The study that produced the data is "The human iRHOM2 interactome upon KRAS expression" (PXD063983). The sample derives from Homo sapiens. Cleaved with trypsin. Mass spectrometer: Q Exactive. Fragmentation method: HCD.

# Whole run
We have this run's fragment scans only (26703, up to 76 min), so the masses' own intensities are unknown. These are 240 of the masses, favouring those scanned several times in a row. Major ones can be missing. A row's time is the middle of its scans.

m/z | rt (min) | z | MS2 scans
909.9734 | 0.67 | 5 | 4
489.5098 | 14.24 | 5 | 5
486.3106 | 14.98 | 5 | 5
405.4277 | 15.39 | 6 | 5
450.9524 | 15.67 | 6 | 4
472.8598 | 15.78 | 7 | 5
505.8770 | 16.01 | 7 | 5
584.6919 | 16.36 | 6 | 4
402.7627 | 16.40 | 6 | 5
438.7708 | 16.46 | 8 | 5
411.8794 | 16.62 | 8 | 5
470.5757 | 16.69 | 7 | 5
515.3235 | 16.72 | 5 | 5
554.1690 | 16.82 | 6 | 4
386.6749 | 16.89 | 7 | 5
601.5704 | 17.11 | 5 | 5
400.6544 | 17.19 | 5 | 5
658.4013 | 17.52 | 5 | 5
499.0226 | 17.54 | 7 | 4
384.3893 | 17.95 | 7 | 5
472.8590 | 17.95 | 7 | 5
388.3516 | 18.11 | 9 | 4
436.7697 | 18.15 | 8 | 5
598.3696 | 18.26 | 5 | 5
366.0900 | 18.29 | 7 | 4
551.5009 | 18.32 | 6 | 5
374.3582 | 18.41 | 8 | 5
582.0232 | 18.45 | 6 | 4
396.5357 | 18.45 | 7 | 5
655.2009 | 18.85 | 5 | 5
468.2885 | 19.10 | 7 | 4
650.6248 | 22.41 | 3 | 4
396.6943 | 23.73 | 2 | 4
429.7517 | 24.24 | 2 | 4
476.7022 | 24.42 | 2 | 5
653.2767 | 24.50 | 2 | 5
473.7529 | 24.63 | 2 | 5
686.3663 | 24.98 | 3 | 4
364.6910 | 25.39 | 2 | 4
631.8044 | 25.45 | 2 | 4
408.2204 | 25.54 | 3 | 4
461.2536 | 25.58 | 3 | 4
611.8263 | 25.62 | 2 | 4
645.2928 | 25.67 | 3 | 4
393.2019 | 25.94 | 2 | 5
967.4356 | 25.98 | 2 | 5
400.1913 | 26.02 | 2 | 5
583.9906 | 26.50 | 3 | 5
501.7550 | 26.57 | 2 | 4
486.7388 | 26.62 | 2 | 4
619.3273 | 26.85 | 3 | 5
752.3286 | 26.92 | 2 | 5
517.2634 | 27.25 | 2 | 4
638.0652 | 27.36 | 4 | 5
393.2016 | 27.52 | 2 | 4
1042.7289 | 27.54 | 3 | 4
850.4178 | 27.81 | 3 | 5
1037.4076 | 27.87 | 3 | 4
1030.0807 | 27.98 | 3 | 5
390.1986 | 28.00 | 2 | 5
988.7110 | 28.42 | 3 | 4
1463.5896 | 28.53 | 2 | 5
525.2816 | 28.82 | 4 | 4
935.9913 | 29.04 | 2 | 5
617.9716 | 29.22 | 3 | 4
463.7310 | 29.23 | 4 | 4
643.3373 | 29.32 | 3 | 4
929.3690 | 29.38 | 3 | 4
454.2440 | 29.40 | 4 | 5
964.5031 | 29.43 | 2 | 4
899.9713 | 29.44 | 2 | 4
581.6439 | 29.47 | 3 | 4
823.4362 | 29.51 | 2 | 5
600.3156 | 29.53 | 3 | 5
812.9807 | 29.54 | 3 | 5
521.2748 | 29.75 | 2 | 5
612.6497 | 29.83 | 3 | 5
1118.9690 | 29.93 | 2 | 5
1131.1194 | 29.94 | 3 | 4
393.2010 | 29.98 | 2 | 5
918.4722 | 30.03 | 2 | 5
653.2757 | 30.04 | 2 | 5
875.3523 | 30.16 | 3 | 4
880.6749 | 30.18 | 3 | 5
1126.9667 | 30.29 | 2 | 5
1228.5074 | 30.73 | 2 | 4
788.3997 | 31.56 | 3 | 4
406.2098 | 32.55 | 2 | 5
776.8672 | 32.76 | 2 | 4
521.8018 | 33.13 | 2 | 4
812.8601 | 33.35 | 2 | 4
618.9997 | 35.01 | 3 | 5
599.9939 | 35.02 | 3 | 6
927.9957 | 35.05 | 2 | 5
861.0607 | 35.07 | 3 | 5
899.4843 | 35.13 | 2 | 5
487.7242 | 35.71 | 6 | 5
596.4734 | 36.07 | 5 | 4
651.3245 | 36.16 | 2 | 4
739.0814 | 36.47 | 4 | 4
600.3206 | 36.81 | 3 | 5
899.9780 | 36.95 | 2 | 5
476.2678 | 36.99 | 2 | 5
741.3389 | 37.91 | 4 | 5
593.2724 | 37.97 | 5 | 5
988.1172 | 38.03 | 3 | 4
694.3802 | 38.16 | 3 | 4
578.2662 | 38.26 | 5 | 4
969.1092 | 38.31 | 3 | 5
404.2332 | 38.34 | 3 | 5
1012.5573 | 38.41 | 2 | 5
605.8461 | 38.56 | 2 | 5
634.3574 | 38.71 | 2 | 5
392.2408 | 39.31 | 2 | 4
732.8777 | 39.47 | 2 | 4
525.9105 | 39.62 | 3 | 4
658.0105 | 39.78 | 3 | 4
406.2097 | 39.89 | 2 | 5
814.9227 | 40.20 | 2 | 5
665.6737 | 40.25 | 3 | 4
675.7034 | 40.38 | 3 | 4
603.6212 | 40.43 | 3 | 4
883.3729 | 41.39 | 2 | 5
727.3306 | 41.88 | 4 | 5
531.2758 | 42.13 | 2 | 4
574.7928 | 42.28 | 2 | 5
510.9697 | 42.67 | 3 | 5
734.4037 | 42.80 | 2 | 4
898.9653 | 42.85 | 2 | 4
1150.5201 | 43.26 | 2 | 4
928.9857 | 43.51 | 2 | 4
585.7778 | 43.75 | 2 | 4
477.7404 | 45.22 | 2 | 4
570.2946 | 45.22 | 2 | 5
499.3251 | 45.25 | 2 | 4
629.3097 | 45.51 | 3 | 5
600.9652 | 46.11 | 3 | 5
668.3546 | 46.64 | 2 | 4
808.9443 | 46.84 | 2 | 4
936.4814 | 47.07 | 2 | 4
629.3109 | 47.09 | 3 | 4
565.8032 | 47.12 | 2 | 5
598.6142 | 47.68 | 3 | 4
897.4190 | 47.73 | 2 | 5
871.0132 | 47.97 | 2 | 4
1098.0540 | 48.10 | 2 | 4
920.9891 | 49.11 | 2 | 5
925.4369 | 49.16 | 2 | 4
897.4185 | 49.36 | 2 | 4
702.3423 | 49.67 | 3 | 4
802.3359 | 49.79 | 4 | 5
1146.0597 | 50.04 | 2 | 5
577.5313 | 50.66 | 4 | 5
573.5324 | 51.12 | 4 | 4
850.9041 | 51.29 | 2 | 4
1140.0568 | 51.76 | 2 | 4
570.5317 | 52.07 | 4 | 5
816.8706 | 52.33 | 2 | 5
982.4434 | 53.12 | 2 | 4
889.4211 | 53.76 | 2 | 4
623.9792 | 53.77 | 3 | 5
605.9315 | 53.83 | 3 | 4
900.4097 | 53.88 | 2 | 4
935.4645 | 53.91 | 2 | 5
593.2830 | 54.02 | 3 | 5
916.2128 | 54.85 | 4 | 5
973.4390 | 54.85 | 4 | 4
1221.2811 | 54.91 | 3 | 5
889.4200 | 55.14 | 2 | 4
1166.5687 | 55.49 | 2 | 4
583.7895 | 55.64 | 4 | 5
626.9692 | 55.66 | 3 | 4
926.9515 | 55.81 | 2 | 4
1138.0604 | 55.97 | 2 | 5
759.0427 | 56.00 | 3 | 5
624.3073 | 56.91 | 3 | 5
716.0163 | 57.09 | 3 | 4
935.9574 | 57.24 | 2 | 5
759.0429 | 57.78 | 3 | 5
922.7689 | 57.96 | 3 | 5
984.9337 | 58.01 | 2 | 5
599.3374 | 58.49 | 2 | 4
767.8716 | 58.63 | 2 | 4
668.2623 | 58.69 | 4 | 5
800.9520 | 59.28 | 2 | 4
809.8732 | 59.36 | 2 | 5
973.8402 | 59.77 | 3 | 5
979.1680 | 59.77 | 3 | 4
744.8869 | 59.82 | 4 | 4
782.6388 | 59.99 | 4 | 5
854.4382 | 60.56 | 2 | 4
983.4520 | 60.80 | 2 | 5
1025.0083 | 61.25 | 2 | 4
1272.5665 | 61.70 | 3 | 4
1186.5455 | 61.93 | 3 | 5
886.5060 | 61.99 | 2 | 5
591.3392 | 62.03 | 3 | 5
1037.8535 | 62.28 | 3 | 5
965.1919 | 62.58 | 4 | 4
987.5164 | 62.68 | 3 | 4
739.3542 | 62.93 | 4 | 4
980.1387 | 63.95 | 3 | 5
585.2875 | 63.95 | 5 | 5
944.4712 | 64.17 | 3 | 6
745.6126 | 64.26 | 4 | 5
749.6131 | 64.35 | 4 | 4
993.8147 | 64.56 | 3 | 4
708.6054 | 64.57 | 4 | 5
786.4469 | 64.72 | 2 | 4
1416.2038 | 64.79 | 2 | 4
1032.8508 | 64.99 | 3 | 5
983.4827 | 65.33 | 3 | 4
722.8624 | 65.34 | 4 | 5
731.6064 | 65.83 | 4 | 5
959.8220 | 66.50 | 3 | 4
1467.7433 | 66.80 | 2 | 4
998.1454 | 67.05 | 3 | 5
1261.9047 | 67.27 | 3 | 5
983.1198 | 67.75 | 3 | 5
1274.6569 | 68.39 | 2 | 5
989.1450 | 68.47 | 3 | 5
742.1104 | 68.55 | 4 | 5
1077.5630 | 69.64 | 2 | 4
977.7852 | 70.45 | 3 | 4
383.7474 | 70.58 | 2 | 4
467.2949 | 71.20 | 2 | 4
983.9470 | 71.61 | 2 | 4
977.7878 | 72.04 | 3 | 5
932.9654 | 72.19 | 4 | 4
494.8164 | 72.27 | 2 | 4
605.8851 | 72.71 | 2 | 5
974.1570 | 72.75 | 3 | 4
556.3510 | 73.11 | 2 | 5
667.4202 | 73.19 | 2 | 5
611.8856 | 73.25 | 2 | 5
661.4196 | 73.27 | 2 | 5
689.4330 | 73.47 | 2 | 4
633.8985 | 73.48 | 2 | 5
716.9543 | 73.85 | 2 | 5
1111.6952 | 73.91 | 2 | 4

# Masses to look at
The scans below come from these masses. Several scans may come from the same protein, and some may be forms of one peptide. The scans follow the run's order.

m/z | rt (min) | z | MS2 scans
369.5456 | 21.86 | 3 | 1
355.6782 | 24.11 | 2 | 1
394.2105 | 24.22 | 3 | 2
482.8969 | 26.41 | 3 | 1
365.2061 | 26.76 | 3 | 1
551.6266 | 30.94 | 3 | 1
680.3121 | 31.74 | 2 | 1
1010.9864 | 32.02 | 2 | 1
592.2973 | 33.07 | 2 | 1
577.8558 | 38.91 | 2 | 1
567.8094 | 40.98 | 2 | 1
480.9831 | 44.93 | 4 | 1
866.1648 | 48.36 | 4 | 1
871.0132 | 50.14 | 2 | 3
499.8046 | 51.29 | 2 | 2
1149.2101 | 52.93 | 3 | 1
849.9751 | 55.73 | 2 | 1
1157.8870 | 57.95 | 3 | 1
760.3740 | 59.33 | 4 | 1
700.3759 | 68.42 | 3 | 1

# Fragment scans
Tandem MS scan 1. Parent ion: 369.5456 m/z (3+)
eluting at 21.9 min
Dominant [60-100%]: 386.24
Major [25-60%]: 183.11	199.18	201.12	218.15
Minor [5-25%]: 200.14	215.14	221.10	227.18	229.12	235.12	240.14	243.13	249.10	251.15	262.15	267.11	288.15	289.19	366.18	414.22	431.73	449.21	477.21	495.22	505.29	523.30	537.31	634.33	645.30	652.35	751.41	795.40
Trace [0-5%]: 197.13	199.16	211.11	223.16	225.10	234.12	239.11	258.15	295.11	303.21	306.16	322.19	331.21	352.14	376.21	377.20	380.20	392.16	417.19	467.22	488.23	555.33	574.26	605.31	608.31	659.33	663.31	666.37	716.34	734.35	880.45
Proposed peptides: {"LLEVEHPAAK": "high"}
Source protein: T-complex protein 1 subunit alpha (TCP1, P17987)
Peaks accounted for: a(2) (199.18); y(2)-H2O (200.14); y(2)-NH3 (201.12); internal EV-H2O (211.11); internal LE-CO (215.14); y(2) (218.15); b(2) (227.18); internal EV (229.12); internal HP (235.12); internal EH-CO (239.11); internal PAA (240.14); internal LE (243.13); internal EH-H2O (249.10); y(5)^2 (262.15); internal EH (267.11); y(3) (289.19); internal HPA (306.16); internal VEH (366.18); y(7)^2 (376.21); internal HPAA (377.20); y(4) (386.24); y(8)-H2O^2 (431.73); internal EVEH (495.22); y(5) (523.30); y(6)-H2O (634.33); y(6) (652.35); y(7) (751.41); y(8) (880.45)

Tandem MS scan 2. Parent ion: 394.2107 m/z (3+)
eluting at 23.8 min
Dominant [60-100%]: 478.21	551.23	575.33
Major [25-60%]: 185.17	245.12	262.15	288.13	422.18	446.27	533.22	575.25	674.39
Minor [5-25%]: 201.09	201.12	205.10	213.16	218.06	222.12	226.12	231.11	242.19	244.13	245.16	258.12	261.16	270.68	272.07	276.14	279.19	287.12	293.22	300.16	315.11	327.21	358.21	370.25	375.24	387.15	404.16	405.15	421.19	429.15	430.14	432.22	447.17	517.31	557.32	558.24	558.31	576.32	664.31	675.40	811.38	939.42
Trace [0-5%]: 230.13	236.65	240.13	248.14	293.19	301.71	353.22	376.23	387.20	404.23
Proposed peptides: {"LKQFLEC(cam)SR": "high"}
Source protein: Importin-11 (IPO11, Q9UI26)
Peaks accounted for: b(2) (242.19); y(2)-NH3 (245.12); y(2) (262.15); b(3)-NH3 (353.22); b(3) (370.25); internal KQF (404.23); y(3)-NH3 (405.15); y(3) (422.18); b(4) (517.31); y(4)-H2O (533.22); y(4) (551.23); y(5) (664.31); y(6) (811.38)

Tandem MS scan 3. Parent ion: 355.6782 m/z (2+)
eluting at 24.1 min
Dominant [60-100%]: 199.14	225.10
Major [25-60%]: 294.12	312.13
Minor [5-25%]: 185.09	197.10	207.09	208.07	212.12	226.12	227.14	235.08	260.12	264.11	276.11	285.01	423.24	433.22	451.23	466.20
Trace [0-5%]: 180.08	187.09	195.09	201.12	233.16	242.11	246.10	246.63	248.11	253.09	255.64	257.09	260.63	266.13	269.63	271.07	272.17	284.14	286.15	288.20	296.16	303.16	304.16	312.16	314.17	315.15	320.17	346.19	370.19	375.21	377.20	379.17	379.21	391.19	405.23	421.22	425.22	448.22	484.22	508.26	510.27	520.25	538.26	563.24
Proposed peptides: not identified

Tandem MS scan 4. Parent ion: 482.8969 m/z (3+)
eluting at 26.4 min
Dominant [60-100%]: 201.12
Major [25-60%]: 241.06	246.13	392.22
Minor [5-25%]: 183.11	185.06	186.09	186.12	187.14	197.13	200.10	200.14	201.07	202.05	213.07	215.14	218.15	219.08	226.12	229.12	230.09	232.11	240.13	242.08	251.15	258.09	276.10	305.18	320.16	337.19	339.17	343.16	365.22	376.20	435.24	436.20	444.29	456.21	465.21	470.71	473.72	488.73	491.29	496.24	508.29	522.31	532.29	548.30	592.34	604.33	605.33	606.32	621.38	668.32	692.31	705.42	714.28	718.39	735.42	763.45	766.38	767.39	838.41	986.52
Proposed peptides: no confident match

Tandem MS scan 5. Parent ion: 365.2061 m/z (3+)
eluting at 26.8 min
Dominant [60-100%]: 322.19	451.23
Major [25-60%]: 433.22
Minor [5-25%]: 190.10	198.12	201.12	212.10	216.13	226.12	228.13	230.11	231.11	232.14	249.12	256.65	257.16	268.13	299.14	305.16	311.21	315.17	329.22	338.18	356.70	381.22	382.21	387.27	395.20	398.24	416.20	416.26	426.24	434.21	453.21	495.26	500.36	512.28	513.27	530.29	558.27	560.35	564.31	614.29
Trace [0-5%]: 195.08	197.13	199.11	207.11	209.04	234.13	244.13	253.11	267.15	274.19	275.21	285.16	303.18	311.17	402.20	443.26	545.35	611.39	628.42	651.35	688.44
Proposed peptides: {"KSLNSIEFR": "high"}
Source protein: DNA-dependent protein kinase catalytic subunit (PRKDC, P78527)
Peaks accounted for: b(2)-H2O (198.12); b(2)-NH3 (199.11); internal SL (201.12); b(2) (216.13); y(3)^2 (226.12); internal LN (228.13); b(5)-H2O^2 (256.65); y(2)-NH3 (305.16); b(3)-H2O (311.21); internal SLN (315.17); y(2) (322.19); b(3) (329.22); internal SLNS (402.20); b(4)-NH3 (426.24); y(3)-H2O (433.22); y(3)-NH3 (434.21); b(4) (443.26); y(3) (451.23); b(5)-H2O (512.28); b(5)-NH3 (513.27); b(5) (530.29); y(4) (564.31); y(5) (651.35)

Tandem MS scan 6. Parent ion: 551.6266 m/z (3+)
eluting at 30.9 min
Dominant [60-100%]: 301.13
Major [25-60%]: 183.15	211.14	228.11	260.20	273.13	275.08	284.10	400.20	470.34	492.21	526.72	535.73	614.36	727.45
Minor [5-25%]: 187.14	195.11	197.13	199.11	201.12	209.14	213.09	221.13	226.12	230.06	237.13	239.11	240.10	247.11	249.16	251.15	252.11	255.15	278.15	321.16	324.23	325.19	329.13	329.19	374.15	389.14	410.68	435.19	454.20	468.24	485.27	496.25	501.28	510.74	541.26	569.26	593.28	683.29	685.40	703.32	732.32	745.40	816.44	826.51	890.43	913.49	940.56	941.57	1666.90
Proposed peptides: {"YHVM(ox)ANHNSLPILK": "high"}
Source protein: Zinc finger protein 512 (ZNF512, Q96ME7)
Peaks accounted for: y(3)^2 (187.14); y(2) (260.20); a(2) (273.13); b(2) (301.13); internal LPI (324.23); b(3) (400.20); b(7)^2 (435.19); y(4) (470.34); b(8)^2 (492.21); b(9)-H2O^2 (526.72); b(9)^2 (535.73); b(6) (732.32); y(13)^2 (745.40)

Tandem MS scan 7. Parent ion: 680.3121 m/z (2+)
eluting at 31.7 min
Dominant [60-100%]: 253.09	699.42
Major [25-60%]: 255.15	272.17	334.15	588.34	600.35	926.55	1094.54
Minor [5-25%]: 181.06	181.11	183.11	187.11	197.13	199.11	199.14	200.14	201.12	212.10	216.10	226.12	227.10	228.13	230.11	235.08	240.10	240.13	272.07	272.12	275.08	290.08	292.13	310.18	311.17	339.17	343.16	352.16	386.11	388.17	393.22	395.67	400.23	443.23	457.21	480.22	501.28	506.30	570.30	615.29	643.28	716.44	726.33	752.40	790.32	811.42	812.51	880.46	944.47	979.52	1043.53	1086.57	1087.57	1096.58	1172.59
Proposed peptides: {"HDVGAYM(ox)LM(ox)YK": "high"}
Source protein: DNA-dependent protein kinase catalytic subunit (PRKDC, P78527)
Peaks accounted for: internal VGA (228.13); b(2)-H2O (235.08); b(2) (253.09); internal DVG (272.12); internal GAY (292.13); y(2) (310.18); b(3)-H2O (334.15); internal DVGA (343.16); b(3) (352.16); y(3)-CH4SO (393.22); b(7)^2 (395.67); y(3) (457.21); b(5) (480.22); y(4)-CH4SO (506.30); y(4) (570.30); a(6) (615.29); b(6) (643.28); b(7)-CH4SO (726.33); b(7) (790.32); y(9)-CH4SO (1043.53)

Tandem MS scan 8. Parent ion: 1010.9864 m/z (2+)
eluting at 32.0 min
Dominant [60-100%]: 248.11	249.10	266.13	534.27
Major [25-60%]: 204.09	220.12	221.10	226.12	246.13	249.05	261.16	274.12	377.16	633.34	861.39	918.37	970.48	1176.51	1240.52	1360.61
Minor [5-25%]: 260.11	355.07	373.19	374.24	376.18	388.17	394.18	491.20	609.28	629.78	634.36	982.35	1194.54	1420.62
Proposed peptides: {"QHQNTM(ox)EDKFIVC(cam)LNK": "fairly high"}
Source protein: DNA-dependent protein kinase catalytic subunit (PRKDC, P78527)
Peaks accounted for: internal C(cam)L-CO (246.13); b(2)-H2O (248.11); b(2)-NH3 (249.10); internal VC(cam) (260.11); y(2) (261.16); b(2) (266.13); internal C(cam)L (274.12); internal IVC(cam) (373.19); y(3) (374.24); b(3)-H2O (376.18); b(3)-NH3 (377.16); internal C(cam)LN (388.17); b(3) (394.18); b(4)-NH3 (491.20); y(4) (534.27); b(5) (609.28); y(5) (633.34); b(8)-H2O (982.35)

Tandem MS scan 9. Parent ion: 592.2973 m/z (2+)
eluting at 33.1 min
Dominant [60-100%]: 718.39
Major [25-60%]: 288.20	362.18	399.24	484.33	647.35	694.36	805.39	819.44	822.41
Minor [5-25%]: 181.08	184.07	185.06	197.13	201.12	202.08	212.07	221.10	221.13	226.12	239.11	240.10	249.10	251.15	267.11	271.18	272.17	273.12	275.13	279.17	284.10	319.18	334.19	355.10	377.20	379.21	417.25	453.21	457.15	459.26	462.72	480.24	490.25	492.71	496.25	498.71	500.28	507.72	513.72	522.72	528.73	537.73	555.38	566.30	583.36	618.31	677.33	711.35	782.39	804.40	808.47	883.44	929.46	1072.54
Proposed peptides: {"(pyro)-QIHQQLYDR": "high"}
Source protein: Tubulin-specific chaperone D (TBCD, Q9BTW9)
Peaks accounted for: a(2) (197.13); y(2)-NH3 (273.12); a(3) (334.19); b(3) (362.18); internal IHQ (379.21); y(3) (453.21); y(7)^2 (480.24); y(4) (566.30); b(5) (618.31); y(5)-NH3 (677.33); y(5) (694.36); y(6)-H2O (804.40); y(6)-NH3 (805.39); y(6) (822.41); y(8) (1072.54)

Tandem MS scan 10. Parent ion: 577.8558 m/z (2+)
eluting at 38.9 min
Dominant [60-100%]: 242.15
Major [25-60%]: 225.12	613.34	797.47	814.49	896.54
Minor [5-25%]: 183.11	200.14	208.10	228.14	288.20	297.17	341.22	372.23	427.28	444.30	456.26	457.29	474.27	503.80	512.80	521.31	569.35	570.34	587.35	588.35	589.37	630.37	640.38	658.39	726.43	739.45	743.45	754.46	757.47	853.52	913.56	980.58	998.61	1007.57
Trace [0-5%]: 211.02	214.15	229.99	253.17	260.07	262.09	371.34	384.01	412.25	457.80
Proposed peptides: {"LQVALGELRR": "high"}
Source protein: E3 ubiquitin-protein ligase TRIM21 (TRIM21, P19474)
Peaks accounted for: internal QV-CO (200.14); a(2) (214.15); b(2)-NH3 (225.12); internal QV (228.14); b(2) (242.15); b(3) (341.22); y(6)^2 (372.23); b(4) (412.25); y(3)-NH3 (427.28); y(3) (444.30); y(8)^2 (457.29); y(9)-NH3^2 (512.80); y(9)^2 (521.31); prec-NH3^2 (569.35); y(5)-NH3 (613.34); y(5) (630.37); y(6)-NH3 (726.43); y(6) (743.45); y(7)-NH3 (797.47); y(7) (814.49); y(8)-NH3 (896.54); y(8) (913.56); b(9) (980.58)

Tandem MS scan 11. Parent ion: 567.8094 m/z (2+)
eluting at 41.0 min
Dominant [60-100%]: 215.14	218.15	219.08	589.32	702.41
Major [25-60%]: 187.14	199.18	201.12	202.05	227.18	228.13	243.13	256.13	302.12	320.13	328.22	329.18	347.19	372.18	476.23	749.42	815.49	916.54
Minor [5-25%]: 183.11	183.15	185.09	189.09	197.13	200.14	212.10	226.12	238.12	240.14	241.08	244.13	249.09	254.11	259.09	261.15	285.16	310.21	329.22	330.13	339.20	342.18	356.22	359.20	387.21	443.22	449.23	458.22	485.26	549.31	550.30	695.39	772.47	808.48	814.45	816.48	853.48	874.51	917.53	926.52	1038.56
Proposed peptides: {"AM(ox)TILLEEAK": "high"}
Source protein: Double-stranded RNA-specific adenosine deaminase (ADAR, P55265)
Peaks accounted for: internal TI-CO (187.14); internal TI-H2O (197.13); internal IL-CO (199.18); y(2)-H2O (200.14); y(2)-NH3 (201.12); internal TI (215.14); y(2) (218.15); b(2) (219.08); internal IL (227.18); internal EE-H2O (241.08); internal LE (243.13); internal M(ox)T (249.09); b(3)-CH4SO (256.13); internal EE (259.09); b(3)-H2O (302.12); internal TIL-H2O (310.21); b(3) (320.13); internal TIL (328.22); y(3)-H2O (329.18); internal EEA (330.13); y(3) (347.19); internal LEE (372.18); internal LEEA (443.22); y(4)-H2O (458.22); y(4) (476.23); internal LLEE (485.26); y(5) (589.32); y(6) (702.41); y(7) (815.49); y(8) (916.54)

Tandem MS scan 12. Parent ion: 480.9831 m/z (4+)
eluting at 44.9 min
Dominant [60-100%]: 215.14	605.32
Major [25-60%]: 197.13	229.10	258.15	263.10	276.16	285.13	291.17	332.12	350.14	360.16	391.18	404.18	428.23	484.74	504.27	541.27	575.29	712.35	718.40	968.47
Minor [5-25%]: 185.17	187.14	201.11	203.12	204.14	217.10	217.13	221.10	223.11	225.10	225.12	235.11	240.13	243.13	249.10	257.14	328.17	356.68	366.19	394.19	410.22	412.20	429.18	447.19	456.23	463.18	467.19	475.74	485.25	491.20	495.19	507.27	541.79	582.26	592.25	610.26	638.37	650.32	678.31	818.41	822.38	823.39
Proposed peptides: {"FDSYPMVLGAQHFHSGK": "high"}
Source protein: E3 ubiquitin-protein ligase TRIM21 (TRIM21, P19474)
Peaks accounted for: y(2) (204.14); a(2) (235.11); b(2) (263.10); y(3) (291.17); internal PMV (328.17); b(3)-H2O (332.12); b(3) (350.14); y(6)^2 (356.68); internal GAQH (394.19); y(4)-H2O (410.22); y(7)-NH3^2 (412.20); y(4) (428.23); y(8)^2 (456.23); internal DSYP (463.18); y(9)-H2O^2 (475.74); y(9)^2 (484.74); b(4)-H2O (495.19); y(5) (575.29); a(5) (582.26); b(5)-H2O (592.25); b(5) (610.26); y(6) (712.35); y(7)-NH3 (823.39); y(9) (968.47)

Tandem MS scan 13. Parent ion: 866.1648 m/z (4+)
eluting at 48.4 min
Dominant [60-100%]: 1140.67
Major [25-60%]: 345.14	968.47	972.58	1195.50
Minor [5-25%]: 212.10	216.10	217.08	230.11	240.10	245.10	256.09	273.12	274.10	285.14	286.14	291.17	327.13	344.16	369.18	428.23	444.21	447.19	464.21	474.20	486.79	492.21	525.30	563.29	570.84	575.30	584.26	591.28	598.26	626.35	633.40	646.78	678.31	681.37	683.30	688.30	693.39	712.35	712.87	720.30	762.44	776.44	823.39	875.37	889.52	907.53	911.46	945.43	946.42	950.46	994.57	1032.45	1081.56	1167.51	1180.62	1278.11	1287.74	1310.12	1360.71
Compared with scan 12, this peptide measures about 1540.73 Da heavier. Shared peaks include scan 12's y(3), y(4), y(5), y(6) and y(9).
Proposed peptides: {"LGDTQQSIPGNEERFDSYPM(ox)VLGAQHFHSGK": "fairly high"}
Source protein: E3 ubiquitin-protein ligase TRIM21 (TRIM21, P19474)
Peaks accounted for: internal GDT-H2O (256.09); internal GDT (274.10); b(3) (286.14); y(3) (291.17); internal DTQ-H2O (327.13); internal PM(ox)V (344.16); internal DTQ (345.14); b(4)-H2O (369.18); y(4) (428.23); y(5) (575.30); y(6) (712.35); y(13)^2 (712.87); y(7)-NH3 (823.39); y(8) (911.46); y(9)-H2O (950.46); y(9) (968.47); y(10) (1081.56); y(11) (1180.62); y(23)-CH4SO^2 (1278.11); y(23)^2 (1310.12); y(13)-CH4SO (1360.71)

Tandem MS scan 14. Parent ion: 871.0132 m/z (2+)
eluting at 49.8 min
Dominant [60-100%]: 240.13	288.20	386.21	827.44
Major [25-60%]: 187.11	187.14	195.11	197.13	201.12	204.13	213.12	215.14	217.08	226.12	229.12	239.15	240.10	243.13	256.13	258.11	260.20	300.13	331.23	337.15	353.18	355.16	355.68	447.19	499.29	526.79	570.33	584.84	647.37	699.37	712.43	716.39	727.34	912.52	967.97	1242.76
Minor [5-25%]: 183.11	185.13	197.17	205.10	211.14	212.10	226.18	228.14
Proposed peptides: {"KQELAEKLEVEIAIK": "high"}
Source protein: E3 ubiquitin-protein ligase TRIM21 (TRIM21, P19474)
Peaks accounted for: b(2)-H2O (239.15); b(2)-NH3 (240.13); y(2) (260.20); y(3) (331.23); b(3) (386.21); b(4) (499.29); b(9)-NH3^2 (526.79); b(5) (570.33); b(10)^2 (584.84); b(6) (699.37)

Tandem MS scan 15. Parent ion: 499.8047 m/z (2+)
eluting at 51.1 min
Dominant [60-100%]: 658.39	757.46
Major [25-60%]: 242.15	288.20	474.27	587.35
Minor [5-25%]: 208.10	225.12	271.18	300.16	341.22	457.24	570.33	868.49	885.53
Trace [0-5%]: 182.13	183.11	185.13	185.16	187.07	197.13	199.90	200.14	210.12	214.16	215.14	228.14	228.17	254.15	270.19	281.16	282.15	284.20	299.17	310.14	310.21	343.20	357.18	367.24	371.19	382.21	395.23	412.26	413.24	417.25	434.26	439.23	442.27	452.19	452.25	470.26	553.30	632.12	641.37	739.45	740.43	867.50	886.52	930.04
Compared with scan 10, this peptide measures about 156.10 Da lighter. Recurring here: scan 10's b(2), b(3) and b(4). Moved by the same mass: scan 10's y(3) to 288.20 (y(2) here), y(5) to 474.27 (y(4) here), y(6) to 587.35 (y(5) here), y(7) to 658.39 (y(6) here), y(8) to 757.46 (y(7) here).
Proposed peptides: {"LQVALGELR": "high"}
Source protein: E3 ubiquitin-protein ligase TRIM21 (TRIM21, P19474)
Peaks accounted for: internal AL (185.13); internal GE (187.07); internal QV-CO (200.14); a(2) (214.16); b(2)-NH3 (225.12); internal QV (228.14); b(2) (242.15); y(2)-NH3 (271.18); internal LGE-H2O (282.15); internal VAL (284.20); y(2) (288.20); internal QVA (299.17); internal LGE (300.16); b(3) (341.22); internal ALGE (371.19); b(4)-NH3 (395.23); b(4) (412.26); internal LGEL (413.24); y(3) (417.25); y(8)-H2O^2 (434.26); y(4)-NH3 (457.24); y(4) (474.27); y(5)-NH3 (570.33); y(5) (587.35); y(6)-NH3 (641.37); y(6) (658.39); y(7)-H2O (739.45); y(7)-NH3 (740.43); y(7) (757.46); y(8)-NH3 (868.49)

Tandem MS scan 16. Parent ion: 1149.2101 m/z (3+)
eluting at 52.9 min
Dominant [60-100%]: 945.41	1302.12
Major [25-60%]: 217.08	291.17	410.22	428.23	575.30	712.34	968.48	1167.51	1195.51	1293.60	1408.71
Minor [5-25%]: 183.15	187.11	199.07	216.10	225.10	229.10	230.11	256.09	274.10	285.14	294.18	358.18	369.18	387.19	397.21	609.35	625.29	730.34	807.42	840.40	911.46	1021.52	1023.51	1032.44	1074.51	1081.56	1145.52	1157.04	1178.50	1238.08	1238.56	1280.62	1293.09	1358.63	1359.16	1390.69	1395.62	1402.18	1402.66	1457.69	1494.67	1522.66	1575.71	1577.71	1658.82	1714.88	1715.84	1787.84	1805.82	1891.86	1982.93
Compared with scan 13, this peptide measures about 16.02 Da lighter. Shared peaks include scan 13's y(3), y(4), y(5), y(6), y(8), y(9) and y(10). Shifted by that mass, divided by the ion's charge: scan 13's y(23)^2 to 1302.12.
Proposed peptides: {"LGDTQQSIPGNEERFDSYPMVLGAQHFHSGK": "fairly high"}
Source protein: E3 ubiquitin-protein ligase TRIM21 (TRIM21, P19474)
Peaks accounted for: y(2)-NH3 (187.11); internal DT-H2O (199.07); internal QS (216.10); internal DT (217.08); internal HS (225.10); internal PM (229.10); internal TQ (230.11); internal GDT-H2O (256.09); internal GDT (274.10); internal HF (285.14); y(3) (291.17); internal TQQ (358.18); b(4)-H2O (369.18); b(4) (387.19); y(4)-H2O (410.22); y(4) (428.23); y(5) (575.30); b(6)-H2O (625.29); y(6) (712.34); b(7) (730.34); y(7) (840.40); y(8) (911.46); y(9) (968.48); y(10) (1081.56); y(23)-H2O^2 (1293.09); y(23)-NH3^2 (1293.60); y(23)^2 (1302.12); y(24)^2 (1358.63); b(25)-NH3^2 (1359.16); y(13)-H2O (1390.69); y(25)^2 (1402.18); y(13) (1408.71); y(26)-NH3^2 (1457.69); y(15) (1658.82); b(16) (1787.84)

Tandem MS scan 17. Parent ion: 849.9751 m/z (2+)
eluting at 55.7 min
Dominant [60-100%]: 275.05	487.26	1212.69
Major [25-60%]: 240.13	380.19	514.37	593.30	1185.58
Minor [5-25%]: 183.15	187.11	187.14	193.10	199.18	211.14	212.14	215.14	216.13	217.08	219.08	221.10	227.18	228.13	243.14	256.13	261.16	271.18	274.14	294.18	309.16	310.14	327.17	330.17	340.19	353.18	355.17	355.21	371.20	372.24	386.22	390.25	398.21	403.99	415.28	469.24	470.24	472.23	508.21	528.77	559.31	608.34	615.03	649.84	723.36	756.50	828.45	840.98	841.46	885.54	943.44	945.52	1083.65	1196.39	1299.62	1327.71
Proposed peptides: {"SKRDPTEEIEILLR": "high"}
Source protein: Ribosomal protein S6 kinase alpha-3 (RPS6KA3, P51812)
Peaks accounted for: internal IL-CO (199.18); internal EI-CO (215.14); b(2) (216.13); internal IL (227.18); internal EI (243.14); y(2)-NH3 (271.18); b(3)-NH3 (355.21); b(3) (372.24); b(4)-H2O (469.24); b(4)-NH3 (470.24); b(8)^2 (472.23); b(4) (487.26); y(4) (514.37); b(9)^2 (528.77); b(10)^2 (593.30); b(11)^2 (649.84); y(6) (756.50); prec-H2O^2 (840.98); prec-NH3^2 (841.46); y(7) (885.54); b(8) (943.44); b(10) (1185.58); y(10) (1212.69); y(11) (1327.71)

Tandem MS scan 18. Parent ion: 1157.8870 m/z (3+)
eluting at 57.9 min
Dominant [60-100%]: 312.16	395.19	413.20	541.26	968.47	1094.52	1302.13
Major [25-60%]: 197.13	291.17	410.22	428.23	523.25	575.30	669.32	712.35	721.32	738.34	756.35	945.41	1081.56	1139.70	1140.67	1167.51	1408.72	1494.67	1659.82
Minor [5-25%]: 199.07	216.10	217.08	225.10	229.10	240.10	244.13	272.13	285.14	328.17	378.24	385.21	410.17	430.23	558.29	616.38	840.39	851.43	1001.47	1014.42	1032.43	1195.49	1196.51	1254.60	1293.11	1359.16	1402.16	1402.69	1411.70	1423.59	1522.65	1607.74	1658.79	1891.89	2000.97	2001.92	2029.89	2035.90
Relative to scan 16, the neutral mass is about 26.03 Da heavier. The peaks in common include scan 16's y(5), y(6), y(9), y(10), y(13), y(15), y(23)^2 and y(25)^2. Shifted by that mass: that scan's b(7) to 756.35.
Proposed peptides: {"(+26)-LGDTQQSIPGNEERFDSYPMVLGAQHFHSGK": "fairly high"}
Source protein: E3 ubiquitin-protein ligase TRIM21 (TRIM21, P19474)
Peaks accounted for: b(2) (197.13); internal DT-H2O (199.07); internal QS (216.10); internal DT (217.08); internal HS (225.10); internal PM (229.10); internal HF (285.14); y(3) (291.17); b(3) (312.16); internal PMV (328.17); a(4) (385.21); b(4)-H2O (395.19); y(4)-H2O (410.22); b(4) (413.20); y(4) (428.23); b(5)-H2O (523.25); b(5) (541.26); y(5) (575.30); b(6) (669.32); y(6) (712.35); b(7)-H2O (738.34); b(7) (756.35); b(8)-H2O (851.43); y(9) (968.47); y(10) (1081.56); y(19)-H2O^2 (1094.52); y(23)-H2O^2 (1293.11); y(23)^2 (1302.13); y(25)^2 (1402.16); y(13) (1408.72); y(15) (1658.79)

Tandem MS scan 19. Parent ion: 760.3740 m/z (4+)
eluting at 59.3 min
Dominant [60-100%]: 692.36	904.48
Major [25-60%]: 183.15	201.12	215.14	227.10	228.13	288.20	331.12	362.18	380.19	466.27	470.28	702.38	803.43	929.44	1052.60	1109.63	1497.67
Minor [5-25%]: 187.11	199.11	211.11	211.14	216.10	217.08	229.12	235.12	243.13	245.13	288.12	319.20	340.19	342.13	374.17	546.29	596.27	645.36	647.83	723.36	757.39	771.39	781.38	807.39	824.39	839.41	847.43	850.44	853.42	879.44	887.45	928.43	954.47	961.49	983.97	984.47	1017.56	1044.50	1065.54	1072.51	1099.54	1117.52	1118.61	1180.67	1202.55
Proposed peptides: {"EIHPPFKPATGRPEDTFYFDPEFTAK as its M+1 isotope": "very low"}
Source protein: Ribosomal protein S6 kinase alpha-3 (RPS6KA3, P51812), if the peptide is right
Peaks accounted for: y(2)-NH3 (201.12); a(2) (215.14); b(2) (243.13); y(3) (319.20); internal PED (342.13); b(3)-H2O (362.18); internal PEF (374.17); b(3) (380.19); y(4) (466.27); internal PPFK (470.28); y(6) (692.36); y(7) (807.39); b(16)^2 (887.45); y(8) (954.47); b(9) (1017.56); y(9) (1117.52); b(10) (1118.61)

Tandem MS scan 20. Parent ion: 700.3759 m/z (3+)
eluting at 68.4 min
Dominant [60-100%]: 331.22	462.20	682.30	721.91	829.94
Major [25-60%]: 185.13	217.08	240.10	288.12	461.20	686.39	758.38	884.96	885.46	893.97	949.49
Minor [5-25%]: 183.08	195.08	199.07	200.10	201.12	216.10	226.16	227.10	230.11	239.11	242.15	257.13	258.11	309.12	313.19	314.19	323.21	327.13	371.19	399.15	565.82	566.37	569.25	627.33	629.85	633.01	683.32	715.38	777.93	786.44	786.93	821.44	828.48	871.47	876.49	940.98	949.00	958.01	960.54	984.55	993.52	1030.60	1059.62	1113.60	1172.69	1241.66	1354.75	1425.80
Proposed peptides: {"LAQQSQ(deam)ALQELISELDRR": "high"}
Source protein: E3 ubiquitin-protein ligase TRIM21 (TRIM21, P19474)
Peaks accounted for: b(2) (185.13); internal SQ(deam)-H2O (199.07); internal AQ (200.10); internal IS (201.12); internal QS (216.10); internal SQ(deam) (217.08); internal QE-CO (230.11); internal QE-H2O (240.10); internal LQ (242.15); internal QQ (257.13); internal QE (258.11); internal SQ(deam)A (288.12); b(3) (313.19); y(2)-NH3 (314.19); y(2) (331.22); internal LQE (371.19); y(9)^2 (565.82); y(10)^2 (629.85); y(11)^2 (686.39); y(12)^2 (721.91); y(6)-NH3 (758.38); y(13)-NH3^2 (777.93); y(13)^2 (786.44); y(14)-NH3^2 (821.44); y(14)^2 (829.94); y(7)-NH3 (871.47); y(15)-H2O^2 (884.96); y(15)-NH3^2 (885.46); y(15)^2 (893.97); y(16)-H2O^2 (949.00); y(16)-NH3^2 (949.49); y(16)^2 (958.01); y(8)-NH3 (984.55); y(17)^2 (993.52); y(9)-NH3 (1113.60); y(10)-NH3 (1241.66); y(11)-NH3 (1354.75); y(12)-NH3 (1425.80)

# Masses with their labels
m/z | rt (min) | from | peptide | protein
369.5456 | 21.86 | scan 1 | LLEVEHPAAK | TCP1
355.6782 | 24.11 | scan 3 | unknown | -
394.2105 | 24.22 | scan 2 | LKQFLEC(cam)SR | IPO11
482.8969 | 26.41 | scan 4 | unknown | -
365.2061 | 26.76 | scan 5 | KSLNSIEFR | PRKDC
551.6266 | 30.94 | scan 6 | YHVM(ox)ANHNSLPILK | ZNF512
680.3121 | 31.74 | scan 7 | HDVGAYM(ox)LM(ox)YK | PRKDC
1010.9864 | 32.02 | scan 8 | QHQNTM(ox)EDKFIVC(cam)LNK | PRKDC
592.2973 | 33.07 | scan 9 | (pyro)-QIHQQLYDR | TBCD
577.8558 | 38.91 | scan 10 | LQVALGELRR | TRIM21
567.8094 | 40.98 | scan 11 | AM(ox)TILLEEAK | ADAR
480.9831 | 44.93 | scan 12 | FDSYPMVLGAQHFHSGK | TRIM21
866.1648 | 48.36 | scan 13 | LGDTQQSIPGNEERFDSYPM(ox)VLGAQHFHSGK | TRIM21
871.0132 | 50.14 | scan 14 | KQELAEKLEVEIAIK | TRIM21
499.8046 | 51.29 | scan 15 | LQVALGELR | TRIM21
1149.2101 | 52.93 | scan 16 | LGDTQQSIPGNEERFDSYPMVLGAQHFHSGK | TRIM21
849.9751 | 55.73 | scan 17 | SKRDPTEEIEILLR | RPS6KA3
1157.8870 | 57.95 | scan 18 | (+26)-LGDTQQSIPGNEERFDSYPMVLGAQHFHSGK | TRIM21
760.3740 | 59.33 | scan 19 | EIHPPFKPATGRPEDTFYFDPEFTAK as its M+1 isotope (only a guess) | RPS6KA3, if the peptide is right
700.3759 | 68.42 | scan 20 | LAQQSQ(deam)ALQELISELDRR | TRIM21

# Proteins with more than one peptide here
- Scans 5, 7 and 8: 3 peptides of DNA-dependent protein kinase catalytic subunit (PRKDC, P78527). These scans cover residues 71-79, 2351-2366 and 3850-3860 of its 4128 residues.
- Scans 10, 12, 13, 14, 15, 16, 18 and 20: 6 peptides of E3 ubiquitin-protein ligase TRIM21 (TRIM21, P19474). These scans cover residues 139-163, 218-235 and 311-341 of its 475 residues.